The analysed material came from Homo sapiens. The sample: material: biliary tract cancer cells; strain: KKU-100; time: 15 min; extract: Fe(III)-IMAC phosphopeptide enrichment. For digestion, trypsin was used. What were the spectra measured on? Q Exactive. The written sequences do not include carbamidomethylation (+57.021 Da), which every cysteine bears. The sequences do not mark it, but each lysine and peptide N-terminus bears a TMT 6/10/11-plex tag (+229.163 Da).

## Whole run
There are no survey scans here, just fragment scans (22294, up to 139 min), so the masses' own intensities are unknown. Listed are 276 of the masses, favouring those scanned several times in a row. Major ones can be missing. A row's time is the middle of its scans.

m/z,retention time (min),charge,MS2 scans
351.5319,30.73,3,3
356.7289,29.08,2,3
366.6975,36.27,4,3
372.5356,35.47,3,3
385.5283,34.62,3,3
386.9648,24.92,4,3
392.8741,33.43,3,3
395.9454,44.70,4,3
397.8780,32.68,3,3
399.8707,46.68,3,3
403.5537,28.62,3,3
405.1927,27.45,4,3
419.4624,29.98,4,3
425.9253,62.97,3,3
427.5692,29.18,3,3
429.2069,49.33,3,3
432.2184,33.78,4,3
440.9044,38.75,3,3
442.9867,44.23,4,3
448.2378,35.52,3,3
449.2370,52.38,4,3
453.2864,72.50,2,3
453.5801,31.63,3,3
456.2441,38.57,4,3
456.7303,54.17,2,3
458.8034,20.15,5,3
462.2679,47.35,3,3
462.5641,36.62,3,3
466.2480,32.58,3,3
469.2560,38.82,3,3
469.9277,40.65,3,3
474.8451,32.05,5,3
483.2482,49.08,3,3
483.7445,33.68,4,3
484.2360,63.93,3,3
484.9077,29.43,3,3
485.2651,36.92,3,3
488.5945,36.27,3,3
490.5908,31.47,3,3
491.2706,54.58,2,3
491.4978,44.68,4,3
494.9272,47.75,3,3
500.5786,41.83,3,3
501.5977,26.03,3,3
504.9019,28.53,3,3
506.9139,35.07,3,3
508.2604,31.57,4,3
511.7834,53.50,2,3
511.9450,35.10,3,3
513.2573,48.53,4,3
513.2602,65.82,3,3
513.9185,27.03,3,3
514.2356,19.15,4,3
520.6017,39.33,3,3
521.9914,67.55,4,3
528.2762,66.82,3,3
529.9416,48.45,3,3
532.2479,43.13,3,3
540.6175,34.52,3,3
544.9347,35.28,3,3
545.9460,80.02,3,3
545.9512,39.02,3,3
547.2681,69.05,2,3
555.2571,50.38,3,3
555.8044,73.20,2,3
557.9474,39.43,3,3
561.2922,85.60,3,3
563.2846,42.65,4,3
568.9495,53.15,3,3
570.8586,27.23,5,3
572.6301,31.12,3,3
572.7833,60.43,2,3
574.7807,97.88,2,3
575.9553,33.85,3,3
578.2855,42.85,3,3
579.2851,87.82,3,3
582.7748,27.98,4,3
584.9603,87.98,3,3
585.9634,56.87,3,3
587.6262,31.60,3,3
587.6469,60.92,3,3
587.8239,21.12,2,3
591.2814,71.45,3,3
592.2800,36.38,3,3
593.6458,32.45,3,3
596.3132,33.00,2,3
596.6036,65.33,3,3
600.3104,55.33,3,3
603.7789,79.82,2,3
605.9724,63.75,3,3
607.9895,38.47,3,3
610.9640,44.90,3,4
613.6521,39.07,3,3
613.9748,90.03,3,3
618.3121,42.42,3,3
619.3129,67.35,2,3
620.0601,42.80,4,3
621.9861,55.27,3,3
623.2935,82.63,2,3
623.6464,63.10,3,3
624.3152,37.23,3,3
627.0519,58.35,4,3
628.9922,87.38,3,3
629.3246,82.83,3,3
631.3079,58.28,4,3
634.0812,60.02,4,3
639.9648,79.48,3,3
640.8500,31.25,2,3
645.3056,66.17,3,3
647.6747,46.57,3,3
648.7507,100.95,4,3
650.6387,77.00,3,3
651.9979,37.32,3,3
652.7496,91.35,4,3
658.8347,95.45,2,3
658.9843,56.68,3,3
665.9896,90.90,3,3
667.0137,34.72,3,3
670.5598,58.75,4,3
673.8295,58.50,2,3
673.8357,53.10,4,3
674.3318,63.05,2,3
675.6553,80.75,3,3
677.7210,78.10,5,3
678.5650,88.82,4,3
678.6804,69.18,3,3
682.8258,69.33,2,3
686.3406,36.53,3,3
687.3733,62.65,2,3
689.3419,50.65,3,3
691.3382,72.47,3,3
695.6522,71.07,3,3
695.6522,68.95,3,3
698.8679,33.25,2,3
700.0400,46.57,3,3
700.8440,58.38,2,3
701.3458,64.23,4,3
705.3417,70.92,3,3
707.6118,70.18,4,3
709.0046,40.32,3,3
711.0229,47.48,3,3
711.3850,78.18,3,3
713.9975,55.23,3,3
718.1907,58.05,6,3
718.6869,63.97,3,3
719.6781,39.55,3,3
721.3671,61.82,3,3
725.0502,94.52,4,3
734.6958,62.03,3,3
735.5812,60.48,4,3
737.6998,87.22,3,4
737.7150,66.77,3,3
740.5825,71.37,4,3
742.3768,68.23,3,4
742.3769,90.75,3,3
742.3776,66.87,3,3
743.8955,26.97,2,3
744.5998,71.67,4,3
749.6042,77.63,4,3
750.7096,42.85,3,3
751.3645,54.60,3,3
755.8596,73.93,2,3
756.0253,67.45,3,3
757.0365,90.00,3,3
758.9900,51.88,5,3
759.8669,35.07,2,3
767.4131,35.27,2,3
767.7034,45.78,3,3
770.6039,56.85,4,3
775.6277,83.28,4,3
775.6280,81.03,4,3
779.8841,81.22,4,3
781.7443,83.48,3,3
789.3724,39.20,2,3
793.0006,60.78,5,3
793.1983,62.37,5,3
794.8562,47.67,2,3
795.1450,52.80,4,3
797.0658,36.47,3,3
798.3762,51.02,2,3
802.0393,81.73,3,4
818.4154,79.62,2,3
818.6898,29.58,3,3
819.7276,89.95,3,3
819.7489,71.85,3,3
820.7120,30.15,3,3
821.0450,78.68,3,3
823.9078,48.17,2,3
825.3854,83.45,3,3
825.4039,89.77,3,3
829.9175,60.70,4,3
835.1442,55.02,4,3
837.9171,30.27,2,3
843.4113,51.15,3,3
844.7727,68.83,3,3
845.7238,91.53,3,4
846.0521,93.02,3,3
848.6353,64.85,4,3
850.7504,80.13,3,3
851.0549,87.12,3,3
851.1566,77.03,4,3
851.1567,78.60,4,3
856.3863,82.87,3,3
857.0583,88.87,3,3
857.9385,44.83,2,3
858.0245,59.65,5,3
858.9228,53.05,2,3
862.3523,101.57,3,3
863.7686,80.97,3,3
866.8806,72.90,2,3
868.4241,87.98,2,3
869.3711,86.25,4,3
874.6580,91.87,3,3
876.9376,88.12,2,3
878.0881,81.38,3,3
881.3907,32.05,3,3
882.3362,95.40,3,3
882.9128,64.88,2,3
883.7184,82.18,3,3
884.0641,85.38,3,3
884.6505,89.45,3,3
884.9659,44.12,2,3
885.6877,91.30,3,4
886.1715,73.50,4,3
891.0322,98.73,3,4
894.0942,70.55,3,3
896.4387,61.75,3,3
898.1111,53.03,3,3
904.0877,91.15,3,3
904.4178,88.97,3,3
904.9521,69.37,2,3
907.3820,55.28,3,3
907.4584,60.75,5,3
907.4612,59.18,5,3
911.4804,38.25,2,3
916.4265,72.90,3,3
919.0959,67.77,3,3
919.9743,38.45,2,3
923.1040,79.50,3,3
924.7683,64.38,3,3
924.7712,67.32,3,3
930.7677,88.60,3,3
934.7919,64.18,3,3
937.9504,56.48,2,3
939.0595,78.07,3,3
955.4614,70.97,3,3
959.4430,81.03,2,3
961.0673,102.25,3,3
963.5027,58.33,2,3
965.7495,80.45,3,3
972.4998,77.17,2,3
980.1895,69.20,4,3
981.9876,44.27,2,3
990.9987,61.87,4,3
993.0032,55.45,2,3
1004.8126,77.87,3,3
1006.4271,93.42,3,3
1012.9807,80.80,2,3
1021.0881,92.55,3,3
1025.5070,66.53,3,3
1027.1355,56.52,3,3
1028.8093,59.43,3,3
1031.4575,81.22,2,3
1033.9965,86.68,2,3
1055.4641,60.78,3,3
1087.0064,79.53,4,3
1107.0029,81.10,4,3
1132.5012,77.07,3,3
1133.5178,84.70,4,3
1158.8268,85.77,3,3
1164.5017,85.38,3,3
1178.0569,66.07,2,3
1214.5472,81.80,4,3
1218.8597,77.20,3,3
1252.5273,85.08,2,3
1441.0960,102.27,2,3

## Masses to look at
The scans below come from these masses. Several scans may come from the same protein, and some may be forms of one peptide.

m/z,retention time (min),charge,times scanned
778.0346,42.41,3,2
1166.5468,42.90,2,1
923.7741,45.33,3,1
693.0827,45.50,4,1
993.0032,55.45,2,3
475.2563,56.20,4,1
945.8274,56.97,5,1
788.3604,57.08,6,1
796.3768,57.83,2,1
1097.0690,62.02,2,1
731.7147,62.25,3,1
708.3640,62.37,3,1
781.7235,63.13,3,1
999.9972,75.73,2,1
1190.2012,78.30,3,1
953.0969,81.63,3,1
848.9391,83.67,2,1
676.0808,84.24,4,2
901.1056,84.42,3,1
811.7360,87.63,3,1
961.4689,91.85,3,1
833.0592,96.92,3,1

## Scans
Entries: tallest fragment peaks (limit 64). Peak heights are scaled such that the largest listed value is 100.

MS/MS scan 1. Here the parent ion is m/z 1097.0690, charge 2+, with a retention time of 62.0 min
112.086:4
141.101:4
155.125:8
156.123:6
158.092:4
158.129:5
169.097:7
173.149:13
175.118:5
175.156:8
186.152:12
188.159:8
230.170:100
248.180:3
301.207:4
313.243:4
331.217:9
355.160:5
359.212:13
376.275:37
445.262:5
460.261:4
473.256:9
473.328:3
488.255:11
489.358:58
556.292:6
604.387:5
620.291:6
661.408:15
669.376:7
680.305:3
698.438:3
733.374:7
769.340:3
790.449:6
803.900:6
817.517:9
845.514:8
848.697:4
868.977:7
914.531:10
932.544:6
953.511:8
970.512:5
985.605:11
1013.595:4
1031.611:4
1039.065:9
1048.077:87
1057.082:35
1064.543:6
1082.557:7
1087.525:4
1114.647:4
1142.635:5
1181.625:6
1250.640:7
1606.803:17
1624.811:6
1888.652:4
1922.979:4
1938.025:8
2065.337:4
Peak labels:
mz,ion
376.275,y1
489.358,y2
604.387,y3
661.408,y4
790.449,y5
953.511,y6
1082.557,y7
1181.625,y8
359.212,b1
488.255,b2
845.514,b3
1064.543,y7-H2O
1250.640,y9-H3PO4
868.977,y11-H3PO4++
914.531,b4-H3PO4
1013.595,b5-H3PO4
1142.635,b6-H3PO4
1606.803,b10-H3PO4
803.900,b10-H3PO4++
331.217,a1
460.261,a2
817.517,a3
1048.077,precursor-H3PO4++
230.170,cleaved tag
Peptide: EEKS[+79.9663]VEYEGDLK
P(correct): 0.99
Source protein: TP53-binding protein 1 (TP53BP1, Q12888)

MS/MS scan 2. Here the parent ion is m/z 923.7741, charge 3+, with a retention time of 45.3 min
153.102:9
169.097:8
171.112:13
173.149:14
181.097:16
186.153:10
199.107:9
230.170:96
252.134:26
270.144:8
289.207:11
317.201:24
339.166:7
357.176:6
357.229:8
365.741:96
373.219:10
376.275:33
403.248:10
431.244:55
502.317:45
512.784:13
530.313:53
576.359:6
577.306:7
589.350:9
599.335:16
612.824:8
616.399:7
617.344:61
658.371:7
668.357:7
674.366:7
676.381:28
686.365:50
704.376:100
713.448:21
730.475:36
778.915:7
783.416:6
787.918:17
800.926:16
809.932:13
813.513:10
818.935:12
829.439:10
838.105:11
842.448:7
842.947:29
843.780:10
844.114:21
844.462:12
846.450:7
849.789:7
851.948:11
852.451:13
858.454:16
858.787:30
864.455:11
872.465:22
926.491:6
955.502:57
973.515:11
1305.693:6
Peak labels:
mz,ion
376.275,y1
730.475,y4
365.741,y4++
317.201,b1
431.244,b2
530.313,b3
617.344,b4
704.376,b5
872.465,b7
616.399,y3-NH3
713.448,y4-NH3
357.229,y4-NH3++
813.513,y5-H3PO4
809.932,y14-H3PO4++
599.335,b4-H2O
686.365,b5-H2O
783.416,b6-H2O
955.502,b8-H3PO4
289.207,a1
403.248,a2
502.317,a3
589.350,a4
676.381,a5
169.097,int PA
171.112,int PT-CO
181.097,int PT-H2O
199.107,int PT
252.134,int PTA-H2O
270.144,int PTA
357.176,int PTAS
230.170,cleaved tag
Peptide: SNVSSPAT[+79.9663]PTASSSSSTT[+79.9663]PTRK
P(correct): 0.55
Close rivals: SNVSSPATPT[+79.9663]ASSSSSTT[+79.9663]PTRK - 0.05
Source protein: TP53-binding protein 1 (TP53BP1, Q12888), if the peptide is right

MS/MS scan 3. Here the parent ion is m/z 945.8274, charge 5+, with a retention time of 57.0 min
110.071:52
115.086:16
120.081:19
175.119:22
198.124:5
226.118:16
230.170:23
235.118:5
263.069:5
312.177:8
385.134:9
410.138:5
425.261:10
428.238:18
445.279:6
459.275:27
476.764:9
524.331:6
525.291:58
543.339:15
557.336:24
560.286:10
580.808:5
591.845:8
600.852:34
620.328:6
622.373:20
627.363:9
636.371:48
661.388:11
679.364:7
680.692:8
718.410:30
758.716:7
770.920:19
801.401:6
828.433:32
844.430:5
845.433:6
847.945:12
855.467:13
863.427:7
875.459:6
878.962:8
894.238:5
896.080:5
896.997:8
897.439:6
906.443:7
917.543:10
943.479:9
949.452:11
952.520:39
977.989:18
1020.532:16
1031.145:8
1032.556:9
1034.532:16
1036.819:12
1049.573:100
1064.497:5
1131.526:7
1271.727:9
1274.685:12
Peak labels:
mz,ion
175.119,y1
312.177,y2
425.261,y3
524.331,y4
661.388,y5
718.410,y6
855.467,y7
428.238,y7++
952.520,y8
476.764,y8++
1049.573,y9
525.291,y9++
1274.685,y11
560.286,b4
917.543,b5
459.275,b5++
557.336,b7++
600.852,b8++
1271.727,b9
636.371,b9++
770.920,b12++
828.433,b13++
878.962,b14++
943.479,b15++
1032.556,y9-NH3
580.808,y10-NH3++
591.845,b8-H2O++
627.363,b9-H2O++
977.989,b16-H3PO4++
1034.532,b17-H3PO4++
198.124,int PQ-CO
226.118,int PQ
235.118,int PH
263.069,int DM[+15.9949]
385.134,int PGDD
410.138,int FDM[+15.9949]
110.071,immonium H
120.081,immonium F
230.170,cleaved tag
Peptide: GSGEKPVSAPGDDTES[+79.9663]LHS[+79.9663]QGEEEFDM[+15.9949]PQPPHGHVLHR
P(correct): 0.95
Source protein: TP53-binding protein 1 (TP53BP1, Q12888)

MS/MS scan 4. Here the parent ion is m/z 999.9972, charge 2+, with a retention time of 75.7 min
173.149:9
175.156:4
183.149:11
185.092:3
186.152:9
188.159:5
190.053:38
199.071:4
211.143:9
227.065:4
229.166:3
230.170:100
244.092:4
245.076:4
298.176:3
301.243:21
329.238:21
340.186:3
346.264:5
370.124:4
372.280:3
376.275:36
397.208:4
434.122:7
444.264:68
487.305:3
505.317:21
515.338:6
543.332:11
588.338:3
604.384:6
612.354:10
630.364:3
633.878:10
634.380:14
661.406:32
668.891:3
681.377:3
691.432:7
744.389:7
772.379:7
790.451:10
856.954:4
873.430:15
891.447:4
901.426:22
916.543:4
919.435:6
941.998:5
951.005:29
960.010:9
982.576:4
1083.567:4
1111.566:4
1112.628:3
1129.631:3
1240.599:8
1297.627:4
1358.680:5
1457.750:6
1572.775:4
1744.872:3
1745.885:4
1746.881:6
Peak labels:
mz,ion
376.275,y1
505.317,y2
604.384,y3
661.406,y4
790.451,y5
1129.631,y8
329.238,b1
444.264,b2
543.332,b3
487.305,y2-H2O
982.576,y7-H2O
1358.680,y10-H3PO4
1457.750,y11-H3PO4
1572.775,y12-H3PO4
612.354,b4-H3PO4
772.379,b5-H3PO4
901.426,b6-H3PO4
1111.566,b8-H3PO4
1240.599,b9-H3PO4
1297.627,b10-H3PO4
301.243,a1
515.338,a3
951.005,precursor-H3PO4++
183.149,int PL-CO
211.143,int PL
340.186,int EPL
397.208,int PLEG
230.170,cleaved tag
Peptide: VDVS[+79.9663]CEPLEGVEK
P(correct): 0.99
Source protein: TP53-binding protein 1 (TP53BP1, Q12888)

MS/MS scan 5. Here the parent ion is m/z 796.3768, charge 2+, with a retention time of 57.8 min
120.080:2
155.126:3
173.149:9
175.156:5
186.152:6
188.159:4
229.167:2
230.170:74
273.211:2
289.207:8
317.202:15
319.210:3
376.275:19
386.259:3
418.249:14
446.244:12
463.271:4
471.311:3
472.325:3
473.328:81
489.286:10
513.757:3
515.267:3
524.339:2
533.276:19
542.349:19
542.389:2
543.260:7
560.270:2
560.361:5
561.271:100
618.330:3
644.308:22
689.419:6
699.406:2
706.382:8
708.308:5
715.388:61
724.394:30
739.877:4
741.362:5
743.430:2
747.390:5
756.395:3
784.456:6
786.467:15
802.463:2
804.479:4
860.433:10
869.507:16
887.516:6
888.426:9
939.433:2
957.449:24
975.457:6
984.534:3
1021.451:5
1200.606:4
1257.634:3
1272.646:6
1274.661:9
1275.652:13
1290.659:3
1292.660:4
Peak labels:
mz,ion
376.275,y1
473.328,y2
317.202,b1
446.244,b2
561.271,b3
708.308,b4
542.349,y3-H3PO4
689.419,y4-H3PO4
786.467,y5-H3PO4
543.260,b3-H2O
644.308,b4-CH4SO
741.362,b5-CH4SO
888.426,b6-CH4SO
1021.451,b7-H3PO4
289.207,a1
418.249,a2
533.276,a3
747.390,precursor-H3PO4++
120.080,immonium F
230.170,cleaved tag
Peptide: SEDM[+15.9949]PFS[+79.9663]PK
P(correct): 0.99
Source protein: TP53-binding protein 1 (TP53BP1, Q12888)

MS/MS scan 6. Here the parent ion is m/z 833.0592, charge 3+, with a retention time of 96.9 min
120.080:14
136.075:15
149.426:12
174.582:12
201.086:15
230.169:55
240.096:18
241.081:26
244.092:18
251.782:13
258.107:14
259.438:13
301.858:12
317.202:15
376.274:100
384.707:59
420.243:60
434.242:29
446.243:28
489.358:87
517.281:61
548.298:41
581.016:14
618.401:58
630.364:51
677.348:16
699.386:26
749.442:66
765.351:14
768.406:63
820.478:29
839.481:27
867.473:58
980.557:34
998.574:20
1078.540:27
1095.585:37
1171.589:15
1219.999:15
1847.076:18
Peak labels:
mz,ion
376.274,y1
489.358,y2
618.401,y3
749.442,y4
820.478,y5
317.202,b1
446.243,b2
517.281,b3
630.364,b4
699.386,b5-H3PO4
1078.540,b8-H3PO4
201.086,int EA
240.096,int QE-H2O
244.092,int DQ
258.107,int QE
230.169,cleaved tag
Peptide: SEALS[+79.9663]S[+79.9663]VLDQEEAMEIK
P(correct): 0.99
Source protein: TP53-binding protein 1 (TP53BP1, Q12888)

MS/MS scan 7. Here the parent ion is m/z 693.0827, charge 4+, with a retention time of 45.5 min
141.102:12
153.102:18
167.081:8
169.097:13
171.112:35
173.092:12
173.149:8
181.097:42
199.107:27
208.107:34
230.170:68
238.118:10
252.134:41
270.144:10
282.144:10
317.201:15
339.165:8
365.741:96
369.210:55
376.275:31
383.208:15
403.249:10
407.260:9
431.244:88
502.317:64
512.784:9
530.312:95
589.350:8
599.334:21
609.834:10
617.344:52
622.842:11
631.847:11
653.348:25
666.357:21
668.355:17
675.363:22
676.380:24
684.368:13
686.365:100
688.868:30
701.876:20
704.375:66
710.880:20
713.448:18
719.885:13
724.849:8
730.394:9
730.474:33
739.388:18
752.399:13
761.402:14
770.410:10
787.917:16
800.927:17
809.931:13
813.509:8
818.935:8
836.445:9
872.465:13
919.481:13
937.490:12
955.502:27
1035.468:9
Peak labels:
mz,ion
376.275,y1
730.474,y4
365.741,y4++
317.201,b1
431.244,b2
530.312,b3
617.344,b4
704.375,b5
872.465,b7
713.448,y4-NH3
813.509,y5-H3PO4
407.260,y5-H3PO4++
631.847,y10-H3PO4++
675.363,y11-H3PO4++
710.880,y12-H3PO4++
761.402,y13-H3PO4++
809.931,y14-H3PO4++
599.334,b4-H2O
686.365,b5-H2O
955.502,b8-H3PO4
1035.468,b8-H2O
403.249,a2
502.317,a3
589.350,a4
676.380,a5
141.102,int PA-CO
169.097,int PA
171.112,int PT-CO
173.092,int TA
181.097,int PT-H2O
199.107,int PT
252.134,int PTA-H2O
270.144,int PTA
230.170,cleaved tag
Peptide: SNVSSPAT[+79.9663]PTASSSSSTT[+79.9663]PTRK
P(correct): 0.80
Source protein: TP53-binding protein 1 (TP53BP1, Q12888), if the peptide is right

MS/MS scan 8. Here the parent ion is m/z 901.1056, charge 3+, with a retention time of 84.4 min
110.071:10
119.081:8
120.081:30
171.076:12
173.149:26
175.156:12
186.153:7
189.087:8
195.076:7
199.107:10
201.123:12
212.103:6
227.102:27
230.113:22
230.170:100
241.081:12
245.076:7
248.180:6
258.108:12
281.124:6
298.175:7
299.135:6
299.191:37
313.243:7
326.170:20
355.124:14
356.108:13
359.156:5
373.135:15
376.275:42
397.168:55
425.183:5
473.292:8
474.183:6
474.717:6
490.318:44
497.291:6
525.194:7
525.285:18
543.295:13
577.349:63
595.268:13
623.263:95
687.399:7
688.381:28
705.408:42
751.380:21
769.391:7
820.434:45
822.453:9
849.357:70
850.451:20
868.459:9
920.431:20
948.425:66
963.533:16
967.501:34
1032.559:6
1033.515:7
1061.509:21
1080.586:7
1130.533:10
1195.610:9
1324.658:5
Peak labels:
mz,ion
376.275,y1
490.318,y2
577.349,y3
705.408,y4
820.434,y5
967.501,y6
1080.586,y7
1195.610,y8
1324.658,y9
397.168,b1
623.263,b3
849.357,b5
948.425,b6
1061.509,b7
473.292,y2-NH3
687.399,y4-H2O
688.381,y4-NH3
525.285,b3-H3PO4
751.380,b5-H3PO4
850.451,b6-H3PO4
963.533,b7-H3PO4
1130.533,b8-H2O
595.268,a3
920.431,a6
1033.515,a7
171.076,int ST-H2O
189.087,int ST
199.107,int PE-CO
201.123,int LS
212.103,int TQ-H2O
227.102,int PE
230.113,int TQ
245.076,int ED
258.108,int QE
326.170,int PEV
355.124,int QED-H2O
359.156,int TQE
373.135,int QED
474.183,int TQED
120.081,immonium F
230.170,cleaved tag
Peptide: S[+79.9663]PEPEVLSTQEDLFDQSNK
P(correct): 0.99
Source protein: TP53-binding protein 1 (TP53BP1, Q12888)

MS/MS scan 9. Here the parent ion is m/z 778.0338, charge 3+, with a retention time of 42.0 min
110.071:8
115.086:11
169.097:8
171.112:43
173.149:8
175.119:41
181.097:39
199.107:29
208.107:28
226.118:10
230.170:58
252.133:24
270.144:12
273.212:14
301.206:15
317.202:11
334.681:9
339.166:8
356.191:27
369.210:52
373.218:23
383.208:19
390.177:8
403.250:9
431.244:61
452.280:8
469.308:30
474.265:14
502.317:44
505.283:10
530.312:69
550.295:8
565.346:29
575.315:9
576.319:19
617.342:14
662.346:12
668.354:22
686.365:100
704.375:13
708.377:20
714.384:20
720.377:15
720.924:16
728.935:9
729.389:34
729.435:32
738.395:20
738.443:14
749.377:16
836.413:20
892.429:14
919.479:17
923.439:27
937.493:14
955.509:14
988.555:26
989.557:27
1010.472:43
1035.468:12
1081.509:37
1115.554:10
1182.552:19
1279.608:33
Peak labels:
mz,ion
175.119,y1
373.218,y3
474.265,y4
575.315,y5
662.346,y6
749.377,y7
836.413,y8
923.439,y9
1010.472,y10
1081.509,y11
1182.552,y12
1279.608,y13
317.202,b1
431.244,b2
530.312,b3
617.342,b4
704.375,b5
356.191,y3-NH3
686.365,b5-H2O
955.509,b8-H3PO4
1035.468,b8-H2O
403.250,a2
502.317,a3
169.097,int PA
171.112,int PT-CO
181.097,int PT-H2O
199.107,int PT
252.133,int PTA-H2O
270.144,int PTA
230.170,cleaved tag
Peptide: SNVSSPAT[+79.9663]PTASSSSSTTPTR
P(correct): 0.65
Close rivals: SNVSS[+79.9663]PATPTASSSSSTTPTR - 0.30
Source protein: TP53-binding protein 1 (TP53BP1, Q12888)

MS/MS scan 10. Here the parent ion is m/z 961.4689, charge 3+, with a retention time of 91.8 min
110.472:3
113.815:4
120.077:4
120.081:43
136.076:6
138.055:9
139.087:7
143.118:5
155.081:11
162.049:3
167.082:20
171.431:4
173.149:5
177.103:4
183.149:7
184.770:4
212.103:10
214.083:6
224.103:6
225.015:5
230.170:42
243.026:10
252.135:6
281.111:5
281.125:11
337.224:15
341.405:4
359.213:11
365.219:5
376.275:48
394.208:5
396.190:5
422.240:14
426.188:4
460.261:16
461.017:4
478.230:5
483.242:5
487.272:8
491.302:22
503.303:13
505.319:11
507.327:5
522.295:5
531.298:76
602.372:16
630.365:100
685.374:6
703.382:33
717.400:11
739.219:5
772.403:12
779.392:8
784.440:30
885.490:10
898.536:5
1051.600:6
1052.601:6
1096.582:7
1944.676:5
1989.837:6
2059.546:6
Peak labels:
mz,ion
376.275,y1
491.302,y2
703.382,y4
359.213,b1
460.261,b2
531.298,b3
630.365,b4
784.440,b6
1051.600,b9
685.374,y4-H2O
772.403,y5-H3PO4
885.490,y6-H3PO4
1096.582,y8-H3PO4
503.303,a3
602.372,a4
155.081,int PG
212.103,int PN
252.135,int PGP
365.219,int PGPL
422.240,int PGPLG
230.170,cleaved tag
1052.601,b9 M+1
Peptide: ETAVPGPLGIEDIS[+79.9663]PNLS[+79.9663]PDDK
P(correct): 0.99
Source protein: TP53-binding protein 1 (TP53BP1, Q12888)

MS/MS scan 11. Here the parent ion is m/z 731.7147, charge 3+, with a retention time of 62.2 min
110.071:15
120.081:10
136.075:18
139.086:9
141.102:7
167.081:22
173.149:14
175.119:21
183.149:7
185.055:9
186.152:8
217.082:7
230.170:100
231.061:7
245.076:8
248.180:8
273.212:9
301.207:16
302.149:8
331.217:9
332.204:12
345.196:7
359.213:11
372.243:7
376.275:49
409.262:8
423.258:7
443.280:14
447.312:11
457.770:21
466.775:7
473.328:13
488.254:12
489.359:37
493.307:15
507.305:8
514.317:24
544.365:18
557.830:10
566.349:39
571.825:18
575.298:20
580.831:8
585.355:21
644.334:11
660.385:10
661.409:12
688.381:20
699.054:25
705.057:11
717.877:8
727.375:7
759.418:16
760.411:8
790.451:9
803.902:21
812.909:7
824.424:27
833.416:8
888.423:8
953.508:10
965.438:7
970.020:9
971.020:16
Same neutral mass as scan 1, in a different charge state and at about the same time. Recurring here: scan 1's b1, b2, y1, y2, y4, y5 and y6.
Peak labels:
mz,ion
376.275,y1
489.359,y2
661.409,y4
790.451,y5
953.508,y6
359.213,b1
488.254,b2
423.258,b3++
457.770,b4-H3PO4++
507.305,b5-H3PO4++
571.825,b6-H3PO4++
717.877,b8-H3PO4++
803.902,b10-H3PO4++
331.217,a1
699.054,precursor-H3PO4+++
136.075,immonium Y
230.170,cleaved tag
Peptide: EEKS[+79.9663]VEYEGDLK
P(correct): 0.99
Source protein: TP53-binding protein 1 (TP53BP1, Q12888)

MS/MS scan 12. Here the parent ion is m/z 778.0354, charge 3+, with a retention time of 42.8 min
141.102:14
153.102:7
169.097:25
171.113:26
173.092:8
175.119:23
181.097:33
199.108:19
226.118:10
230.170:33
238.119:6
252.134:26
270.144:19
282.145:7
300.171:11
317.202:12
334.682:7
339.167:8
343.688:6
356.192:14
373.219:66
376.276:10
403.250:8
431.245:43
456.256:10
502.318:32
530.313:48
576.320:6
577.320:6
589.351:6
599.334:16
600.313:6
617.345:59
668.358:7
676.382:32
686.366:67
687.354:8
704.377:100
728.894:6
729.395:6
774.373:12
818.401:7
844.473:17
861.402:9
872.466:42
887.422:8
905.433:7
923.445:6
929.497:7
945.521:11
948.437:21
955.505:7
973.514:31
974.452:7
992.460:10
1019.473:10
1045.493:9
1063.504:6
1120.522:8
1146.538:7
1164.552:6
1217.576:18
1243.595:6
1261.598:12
Peak labels:
mz,ion
175.119,y1
373.219,y3
317.202,b1
431.245,b2
530.313,b3
617.345,b4
704.377,b5
872.466,b7
973.514,b8
356.192,y3-NH3
456.256,y4-H3PO4
818.401,y8-H3PO4
905.433,y9-H3PO4
992.460,y10-H3PO4
1063.504,y11-H3PO4
1164.552,y12-H3PO4
1261.598,y13-H3PO4
599.334,b4-H2O
600.313,b4-NH3
686.366,b5-H2O
687.354,b5-NH3
955.505,b8-H2O
403.250,a2
502.318,a3
589.351,a4
676.382,a5
844.473,a7
945.521,a8
141.102,int PA-CO
169.097,int PA
171.113,int TP-CO
173.092,int AT
181.097,int TP-H2O
199.108,int TP
252.134,int PAT-H2O
270.144,int PAT
230.170,cleaved tag
Peptide: SNVSSPATPTASSSSSTT[+79.9663]PTR
P(correct): 0.70
Close rivals: SNVSSPATPTASSSS[+79.9663]STTPTR - 0.05; SNVSSPATPTASSSSS[+79.9663]TTPTR - 0.05; SNVSSPATPTASSS[+79.9663]SSTTPTR - 0.05
Source protein: TP53-binding protein 1 (TP53BP1, Q12888)

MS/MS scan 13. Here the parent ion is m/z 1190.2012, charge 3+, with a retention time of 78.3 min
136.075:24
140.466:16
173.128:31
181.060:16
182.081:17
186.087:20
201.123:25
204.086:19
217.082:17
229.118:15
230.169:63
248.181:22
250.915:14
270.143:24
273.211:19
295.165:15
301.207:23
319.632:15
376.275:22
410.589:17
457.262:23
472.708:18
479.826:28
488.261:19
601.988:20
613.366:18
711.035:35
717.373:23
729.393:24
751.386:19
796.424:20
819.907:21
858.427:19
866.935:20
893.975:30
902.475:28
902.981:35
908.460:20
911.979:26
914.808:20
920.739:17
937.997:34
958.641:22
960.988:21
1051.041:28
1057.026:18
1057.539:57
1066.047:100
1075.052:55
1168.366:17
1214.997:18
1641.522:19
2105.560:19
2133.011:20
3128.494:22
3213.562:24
Peak labels: -
Peptide: none found

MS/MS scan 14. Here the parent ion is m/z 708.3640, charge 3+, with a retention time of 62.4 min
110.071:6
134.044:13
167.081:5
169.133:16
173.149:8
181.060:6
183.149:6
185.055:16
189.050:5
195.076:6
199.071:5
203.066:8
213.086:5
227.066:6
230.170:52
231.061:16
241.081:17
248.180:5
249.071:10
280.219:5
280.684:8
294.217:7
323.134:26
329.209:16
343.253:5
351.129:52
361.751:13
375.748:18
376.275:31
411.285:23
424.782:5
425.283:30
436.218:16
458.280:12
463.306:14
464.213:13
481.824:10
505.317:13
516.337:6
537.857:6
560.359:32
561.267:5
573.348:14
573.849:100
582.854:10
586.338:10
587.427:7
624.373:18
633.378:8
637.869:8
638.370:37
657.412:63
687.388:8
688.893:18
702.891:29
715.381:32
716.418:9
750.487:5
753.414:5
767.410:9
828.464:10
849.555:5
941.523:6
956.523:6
Peak labels:
mz,ion
376.275,y1
505.317,y2
633.378,y3
343.253,b1
458.280,b2
586.338,b3
715.381,b4
828.464,b5
956.523,b6
716.418,y4-H3PO4
941.523,y6-H3PO4
687.388,a4
230.170,cleaved tag
Peptide: LDQELQQPQT[+79.9663]QEK
P(correct): 0.90
Source protein: TP53-binding protein 1 (TP53BP1, Q12888)

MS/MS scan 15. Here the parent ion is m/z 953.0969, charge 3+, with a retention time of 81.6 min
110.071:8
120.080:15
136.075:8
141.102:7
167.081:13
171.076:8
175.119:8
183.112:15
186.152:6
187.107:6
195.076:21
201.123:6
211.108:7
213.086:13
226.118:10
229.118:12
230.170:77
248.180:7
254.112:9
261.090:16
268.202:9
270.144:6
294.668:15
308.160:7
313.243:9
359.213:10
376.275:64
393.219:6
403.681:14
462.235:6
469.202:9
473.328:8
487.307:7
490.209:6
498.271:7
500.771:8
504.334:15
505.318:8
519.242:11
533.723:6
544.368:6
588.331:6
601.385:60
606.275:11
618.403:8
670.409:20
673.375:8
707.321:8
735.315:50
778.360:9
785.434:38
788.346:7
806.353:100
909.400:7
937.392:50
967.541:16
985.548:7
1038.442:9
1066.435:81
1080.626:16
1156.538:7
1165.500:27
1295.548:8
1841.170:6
Peak labels:
mz,ion
376.275,y1
504.334,y2
601.385,y3
359.213,b1
519.242,b2
606.275,b3
735.315,b4
806.353,b5
937.392,b6
1066.435,b7
1165.500,b8
487.307,y2-NH3
670.409,y4-H3PO4
785.434,y5-H3PO4
393.219,y5-H3PO4++
985.548,y7-H3PO4
788.346,b5-H2O
707.321,a4
778.360,a5
909.400,a6
1038.442,a7
183.112,int IS-H2O
201.123,int IS
211.108,int EV-H2O
226.118,int PQ
229.118,int EV
261.090,int ME
230.170,cleaved tag
Peptide: ECSEAMEVETS[+79.9663]VISIDS[+79.9663]PQK
P(correct): 0.60
Close rivals: ECSEAMEVET[+79.9663]SVISIDS[+79.9663]PQK - 0.35; ECSEAMEVETSVIS[+79.9663]IDS[+79.9663]PQK - 0.05
Source protein: TP53-binding protein 1 (TP53BP1, Q12888)

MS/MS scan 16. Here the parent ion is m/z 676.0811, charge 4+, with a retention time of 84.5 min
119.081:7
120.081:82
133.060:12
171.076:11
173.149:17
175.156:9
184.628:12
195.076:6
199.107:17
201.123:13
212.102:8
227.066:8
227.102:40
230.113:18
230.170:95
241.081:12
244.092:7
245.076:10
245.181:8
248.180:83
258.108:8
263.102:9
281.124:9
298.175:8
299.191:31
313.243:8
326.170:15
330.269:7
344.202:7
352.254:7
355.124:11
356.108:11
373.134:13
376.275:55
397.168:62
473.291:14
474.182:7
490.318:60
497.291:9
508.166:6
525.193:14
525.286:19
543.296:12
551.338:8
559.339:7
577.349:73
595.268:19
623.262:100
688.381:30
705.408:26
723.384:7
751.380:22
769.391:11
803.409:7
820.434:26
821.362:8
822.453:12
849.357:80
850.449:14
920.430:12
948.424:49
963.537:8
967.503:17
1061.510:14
The same neutral mass as scan 8, at another charge and at about the same time. The peaks in common include that scan's b6, b7, y1, y2, y3, y4, y5 and y6.
Peak labels:
mz,ion
376.275,y1
490.318,y2
577.349,y3
705.408,y4
820.434,y5
967.503,y6
397.168,b1
623.262,b3
849.357,b5
948.424,b6
1061.510,b7
473.291,y2-NH3
559.339,y3-H2O
688.381,y4-NH3
344.202,y4-H2O++
803.409,y5-NH3
525.286,b3-H3PO4
751.380,b5-H3PO4
850.449,b6-H3PO4
963.537,b7-H3PO4
595.268,a3
821.362,a5
920.430,a6
199.107,int PE-CO
201.123,int LS
212.102,int TQ-H2O
227.066,int ED-H2O
227.102,int PE
230.113,int TQ
244.092,int DQ
245.076,int ED
258.108,int QE
263.102,int FD
326.170,int PEV
355.124,int QED-H2O
373.134,int QED
474.182,int TQED
120.081,immonium F
230.170,cleaved tag
Peptide: S[+79.9663]PEPEVLSTQEDLFDQSNK
P(correct): 0.99
Source protein: TP53-binding protein 1 (TP53BP1, Q12888)

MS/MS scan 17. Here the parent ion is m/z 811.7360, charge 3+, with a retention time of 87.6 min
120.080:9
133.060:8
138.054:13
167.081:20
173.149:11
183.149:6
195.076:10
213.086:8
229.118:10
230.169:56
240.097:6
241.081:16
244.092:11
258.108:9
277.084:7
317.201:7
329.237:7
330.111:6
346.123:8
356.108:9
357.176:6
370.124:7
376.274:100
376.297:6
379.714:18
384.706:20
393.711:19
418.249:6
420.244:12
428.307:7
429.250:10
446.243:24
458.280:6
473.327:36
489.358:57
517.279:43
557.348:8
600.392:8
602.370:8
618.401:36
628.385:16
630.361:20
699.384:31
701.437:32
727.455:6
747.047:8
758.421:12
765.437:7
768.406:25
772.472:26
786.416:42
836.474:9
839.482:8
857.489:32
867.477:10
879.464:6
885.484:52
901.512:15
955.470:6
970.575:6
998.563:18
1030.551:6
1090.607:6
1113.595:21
Against scan 6, the neutral mass is about 63.97 Da lighter. Shared peaks include that scan's b1, b2, b3, b4, y1, y2 and y3.
Peak labels:
mz,ion
376.274,y1
489.358,y2
618.401,y3
765.437,y4
836.474,y5
317.201,b1
446.243,b2
517.279,b3
630.361,b4
600.392,y3-H2O
701.437,y4-CH4SO
772.472,y5-CH4SO
901.512,y6-CH4SO
1030.551,y7-CH4SO
699.384,b5-H3PO4
786.416,b6-H3PO4
885.484,b7-H3PO4
998.563,b8-H3PO4
1113.595,b9-H3PO4
418.249,a2
602.370,a4
229.118,int LD
240.097,int QE-H2O
244.092,int DQ
258.108,int QE
277.084,int M[+15.9949]E
357.176,int LDQ
230.169,cleaved tag
Peptide: SEALS[+79.9663]SVLDQEEAM[+15.9949]EIK
P(correct): 0.65
Close rivals: SEALSS[+79.9663]VLDQEEAM[+15.9949]EIK - 0.30
Source protein: TP53-binding protein 1 (TP53BP1, Q12888)

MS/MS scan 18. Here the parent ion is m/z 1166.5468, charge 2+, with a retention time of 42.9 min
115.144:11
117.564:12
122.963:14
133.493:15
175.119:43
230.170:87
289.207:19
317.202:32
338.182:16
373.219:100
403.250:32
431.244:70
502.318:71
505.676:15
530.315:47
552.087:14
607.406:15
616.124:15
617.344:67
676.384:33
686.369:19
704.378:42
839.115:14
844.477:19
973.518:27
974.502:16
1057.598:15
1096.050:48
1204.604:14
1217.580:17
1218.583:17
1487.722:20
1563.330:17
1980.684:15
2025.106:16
Peak labels:
mz,ion
175.119,y1
373.219,y3
317.202,b1
431.244,b2
530.315,b3
617.344,b4
704.378,b5
973.518,b8
686.369,b5-H2O
289.207,a1
403.250,a2
502.318,a3
676.384,a5
230.170,cleaved tag
Peptide: SNVSSPATPTASSSSSTT[+79.9663]PTR
P(correct): 0.35
Close rivals: SNVSSPATPTAS[+79.9663]SSSSTTPTR - 0.10; SNVSSPATPTASS[+79.9663]SSSTTPTR - 0.10; SNVSSPATPTASSSS[+79.9663]STTPTR - 0.10
Source protein: TP53-binding protein 1 (TP53BP1, Q12888), if the peptide is right

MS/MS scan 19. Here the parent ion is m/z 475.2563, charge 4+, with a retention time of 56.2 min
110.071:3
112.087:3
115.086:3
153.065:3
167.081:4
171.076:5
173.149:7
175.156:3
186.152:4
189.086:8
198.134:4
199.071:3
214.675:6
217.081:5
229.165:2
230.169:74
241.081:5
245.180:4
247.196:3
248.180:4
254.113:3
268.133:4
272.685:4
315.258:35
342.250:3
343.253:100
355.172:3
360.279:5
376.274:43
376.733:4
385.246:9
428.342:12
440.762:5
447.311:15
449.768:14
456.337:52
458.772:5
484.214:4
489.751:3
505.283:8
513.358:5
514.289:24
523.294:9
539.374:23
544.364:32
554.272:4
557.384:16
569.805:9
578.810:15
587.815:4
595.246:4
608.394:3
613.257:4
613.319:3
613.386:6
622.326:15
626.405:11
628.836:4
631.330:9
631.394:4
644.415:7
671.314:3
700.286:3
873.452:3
Peak labels:
mz,ion
376.274,y1
447.311,y2
544.364,y3
272.685,y3++
671.314,y9++
343.253,b1
456.337,b2
557.384,b3
644.415,b4
613.386,y4-H3PO4
385.246,y5-H3PO4++
449.768,y6-H3PO4++
489.751,y6-H2O++
514.289,y7-H3PO4++
554.272,y7-H2O++
578.810,y8-H3PO4++
622.326,y9-H3PO4++
539.374,b3-H2O
626.405,b4-H2O
628.836,b9-H3PO4++
315.258,a1
428.342,a2
171.076,int TS-H2O
189.086,int TS
199.071,int SE-H2O
217.081,int SE
112.087,immonium R-NH3
230.169,cleaved tag
Peptide: LITSEEERS[+79.9663]PAK
P(correct): 0.98
Source protein: TP53-binding protein 1 (TP53BP1, Q12888)

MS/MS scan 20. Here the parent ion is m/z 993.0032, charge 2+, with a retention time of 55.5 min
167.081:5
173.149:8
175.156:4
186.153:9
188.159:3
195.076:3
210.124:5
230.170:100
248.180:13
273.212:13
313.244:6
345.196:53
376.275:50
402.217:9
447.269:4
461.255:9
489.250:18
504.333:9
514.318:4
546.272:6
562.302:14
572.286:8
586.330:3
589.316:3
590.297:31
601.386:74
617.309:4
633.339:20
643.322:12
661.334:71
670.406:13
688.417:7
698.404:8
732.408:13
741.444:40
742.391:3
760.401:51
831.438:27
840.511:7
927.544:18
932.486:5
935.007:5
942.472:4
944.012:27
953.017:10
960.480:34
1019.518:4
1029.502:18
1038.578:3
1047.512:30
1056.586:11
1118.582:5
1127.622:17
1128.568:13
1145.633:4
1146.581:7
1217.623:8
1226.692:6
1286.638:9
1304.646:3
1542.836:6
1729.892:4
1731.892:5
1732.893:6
Peak labels:
mz,ion
376.275,y1
504.333,y2
601.386,y3
688.417,y4
1145.633,y9
345.196,b1
402.217,b2
670.406,y4-H2O
741.444,y5-H2O
840.511,y6-H2O
927.544,y7-H2O
1056.586,y8-H2O
1127.622,y9-H2O
1226.692,y10-H2O
1542.836,y14-H3PO4
572.286,b4-H3PO4
643.322,b5-H3PO4
742.391,b6-H3PO4
942.472,b8-H3PO4
1029.502,b9-H3PO4
1128.568,b10-H3PO4
1286.638,b12-H3PO4
944.012,precursor-H3PO4++
230.170,cleaved tag
Peptide: N[+0.9840]GS[+79.9663]TAVAESVASPQK
P(correct): 0.70
Source protein: TP53-binding protein 1 (TP53BP1, Q12888), if the peptide is right

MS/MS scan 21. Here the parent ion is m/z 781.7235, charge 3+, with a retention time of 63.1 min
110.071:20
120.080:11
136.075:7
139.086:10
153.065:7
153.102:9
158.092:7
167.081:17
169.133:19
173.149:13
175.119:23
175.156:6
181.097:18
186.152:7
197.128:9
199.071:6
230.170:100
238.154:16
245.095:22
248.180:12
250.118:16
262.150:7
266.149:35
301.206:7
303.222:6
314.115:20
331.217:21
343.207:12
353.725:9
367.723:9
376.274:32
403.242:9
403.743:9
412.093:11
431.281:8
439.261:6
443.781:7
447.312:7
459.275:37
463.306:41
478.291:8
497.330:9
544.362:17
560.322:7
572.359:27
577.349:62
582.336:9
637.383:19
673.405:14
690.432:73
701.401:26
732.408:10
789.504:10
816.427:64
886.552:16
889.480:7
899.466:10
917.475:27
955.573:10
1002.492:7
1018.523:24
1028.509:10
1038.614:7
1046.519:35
Peak labels:
mz,ion
376.274,y1
463.306,y2
577.349,y3
690.432,y4
789.504,y5
886.552,y6
443.781,y6++
331.217,b1
459.275,b2
572.359,b3
701.401,b4
816.427,b5
917.475,b6
1046.519,b7
560.322,y3-NH3
673.405,y4-NH3
955.573,y7-H3PO4
478.291,y7-H3PO4++
899.466,b6-H2O
1028.509,b7-H2O
303.222,a1
431.281,a2
544.362,a3
889.480,a6
1018.523,a7
169.133,int PV-CO
197.128,int PV
245.095,int PM[+15.9949]
412.093,int PM[+15.9949]S[+79.9663]
230.170,cleaved tag
Peptide: TQIEDTEPM[+15.9949]S[+79.9663]PVLNSK
P(correct): 0.99
Source protein: TP53-binding protein 1 (TP53BP1, Q12888)

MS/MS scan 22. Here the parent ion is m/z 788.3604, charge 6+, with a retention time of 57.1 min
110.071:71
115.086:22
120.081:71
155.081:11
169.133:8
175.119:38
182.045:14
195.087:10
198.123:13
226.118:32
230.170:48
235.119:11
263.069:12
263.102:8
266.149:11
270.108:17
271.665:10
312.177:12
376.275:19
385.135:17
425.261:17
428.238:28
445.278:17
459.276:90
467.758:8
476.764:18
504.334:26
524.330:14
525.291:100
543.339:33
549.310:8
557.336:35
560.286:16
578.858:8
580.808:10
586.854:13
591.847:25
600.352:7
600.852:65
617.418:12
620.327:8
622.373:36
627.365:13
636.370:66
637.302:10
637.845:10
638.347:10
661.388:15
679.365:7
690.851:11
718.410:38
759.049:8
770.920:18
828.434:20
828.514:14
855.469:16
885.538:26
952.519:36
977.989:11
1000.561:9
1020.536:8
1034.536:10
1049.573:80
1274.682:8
The same neutral mass as scan 3, at another charge and at about the same time. Recurring here: that scan's y6, y7, y7++, y8, y8++, y9, y9++ and y11.
Peak labels:
mz,ion
175.119,y1
312.177,y2
425.261,y3
524.330,y4
661.388,y5
718.410,y6
855.469,y7
428.238,y7++
952.519,y8
476.764,y8++
1049.573,y9
525.291,y9++
1274.682,y11
637.845,y11++
560.286,b4
459.276,b5++
557.336,b7++
600.852,b8++
636.370,b9++
770.920,b12++
828.434,b13++
580.808,y10-NH3++
591.847,b8-H2O++
627.365,b9-H2O++
977.989,b16-H3PO4++
1034.536,b17-H3PO4++
155.081,int PG
195.087,int HG
198.123,int PQ-CO
226.118,int PQ
235.119,int PH
263.069,int DM[+15.9949]
263.102,int FD
270.108,int PGD
385.135,int PGDD
110.071,immonium H
120.081,immonium F
230.170,cleaved tag
638.347,y11++ M+1
Peptide: GSGEKPVSAPGDDTES[+79.9663]LHS[+79.9663]QGEEEFDM[+15.9949]PQPPHGHVLHR
P(correct): 0.55
Close rivals: GSGEKPVSAPGDDT[+79.9663]ESLHS[+79.9663]QGEEEFDM[+15.9949]PQPPHGHVLHR - 0.35; GSGEKPVSAPGDDT[+79.9663]ES[+79.9663]LHSQGEEEFDM[+15.9949]PQPPHGHVLHR - 0.05
Source protein: TP53-binding protein 1 (TP53BP1, Q12888)

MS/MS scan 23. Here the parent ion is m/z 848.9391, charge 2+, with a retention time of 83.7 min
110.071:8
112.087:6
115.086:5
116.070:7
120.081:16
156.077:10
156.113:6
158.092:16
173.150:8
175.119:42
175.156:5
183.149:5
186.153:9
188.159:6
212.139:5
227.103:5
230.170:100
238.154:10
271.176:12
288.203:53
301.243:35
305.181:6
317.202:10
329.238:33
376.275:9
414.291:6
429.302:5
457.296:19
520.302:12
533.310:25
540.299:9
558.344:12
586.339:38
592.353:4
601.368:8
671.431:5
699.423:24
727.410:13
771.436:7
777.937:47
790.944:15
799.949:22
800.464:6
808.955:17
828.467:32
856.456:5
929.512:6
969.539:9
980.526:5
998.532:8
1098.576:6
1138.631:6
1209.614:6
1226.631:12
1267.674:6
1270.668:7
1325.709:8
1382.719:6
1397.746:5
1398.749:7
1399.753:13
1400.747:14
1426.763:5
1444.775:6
Peak labels:
mz,ion
175.119,y1
288.203,y2
601.368,y5
329.238,b1
457.296,b2
586.339,b3
699.423,b4
828.467,b5
929.512,b6
158.092,y1-NH3
271.176,y2-NH3
771.436,y7-H3PO4
1270.668,y11-H3PO4
998.532,b7-H3PO4
301.243,a1
429.302,a2
558.344,a3
671.431,a4
799.949,precursor-H3PO4++
112.087,immonium R-NH3
230.170,cleaved tag
Peptide: VQELETS[+79.9663]LAELR
P(correct): 0.95
Source protein: Golgin subfamily A member 2 (GOLGA2, Q08379)

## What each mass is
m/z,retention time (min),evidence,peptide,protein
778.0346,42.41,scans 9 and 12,SNVSSPATPTASSSSSTT[+79.9663]PTR (site uncertain),TP53BP1
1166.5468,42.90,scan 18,SNVSSPATPTASSSSSTT[+79.9663]PTR (only a guess),"TP53BP1, if the peptide is right"
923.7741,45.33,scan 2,SNVSSPAT[+79.9663]PTASSSSSTT[+79.9663]PTRK (uncertain),"TP53BP1, if the peptide is right"
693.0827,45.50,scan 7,SNVSSPAT[+79.9663]PTASSSSSTT[+79.9663]PTRK (uncertain),"TP53BP1, if the peptide is right"
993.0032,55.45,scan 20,N[+0.9840]GS[+79.9663]TAVAESVASPQK (uncertain),"TP53BP1, if the peptide is right"
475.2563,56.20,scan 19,LITSEEERS[+79.9663]PAK,TP53BP1
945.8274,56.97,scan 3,GSGEKPVSAPGDDTES[+79.9663]LHS[+79.9663]QGEEEFDM[+15.9949]PQPPHGHVLHR,TP53BP1
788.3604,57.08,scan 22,GSGEKPVSAPGDDTES[+79.9663]LHS[+79.9663]QGEEEFDM[+15.9949]PQPPHGHVLHR (site uncertain),TP53BP1
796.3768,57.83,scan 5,SEDM[+15.9949]PFS[+79.9663]PK,TP53BP1
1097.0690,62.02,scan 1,EEKS[+79.9663]VEYEGDLK,TP53BP1
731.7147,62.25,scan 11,EEKS[+79.9663]VEYEGDLK,TP53BP1
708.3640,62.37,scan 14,LDQELQQPQT[+79.9663]QEK,TP53BP1
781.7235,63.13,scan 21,TQIEDTEPM[+15.9949]S[+79.9663]PVLNSK,TP53BP1
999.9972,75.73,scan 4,VDVS[+79.9663]CEPLEGVEK,TP53BP1
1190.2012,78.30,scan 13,unknown,-
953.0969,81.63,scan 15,ECSEAMEVETS[+79.9663]VISIDS[+79.9663]PQK (site uncertain),TP53BP1
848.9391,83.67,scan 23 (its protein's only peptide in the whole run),VQELETS[+79.9663]LAELR,GOLGA2 (rests on one peptide)
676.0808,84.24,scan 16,S[+79.9663]PEPEVLSTQEDLFDQSNK,TP53BP1
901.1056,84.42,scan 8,S[+79.9663]PEPEVLSTQEDLFDQSNK,TP53BP1
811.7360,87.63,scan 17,SEALS[+79.9663]SVLDQEEAM[+15.9949]EIK (site uncertain),TP53BP1
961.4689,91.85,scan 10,ETAVPGPLGIEDIS[+79.9663]PNLS[+79.9663]PDDK,TP53BP1
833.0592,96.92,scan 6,SEALS[+79.9663]S[+79.9663]VLDQEEAMEIK,TP53BP1

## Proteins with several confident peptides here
- Scans 1, 3, 4, 5, 6, 8, 9, 10, 11, 12, 14, 15, 16, 17, 19, 21 and 22: 12 peptides of TP53-binding protein 1 (TP53BP1, Q12888). These scans cover residues 259-267, 294-312, 543-558, 635-651, 711-730, 768-780, 806-817, 846-858, 1201-1238, 1413-1434, 1631-1651 and 1670-1681 of its 1972 residues. Scans 2, 7, 18 and 20 may belong here too.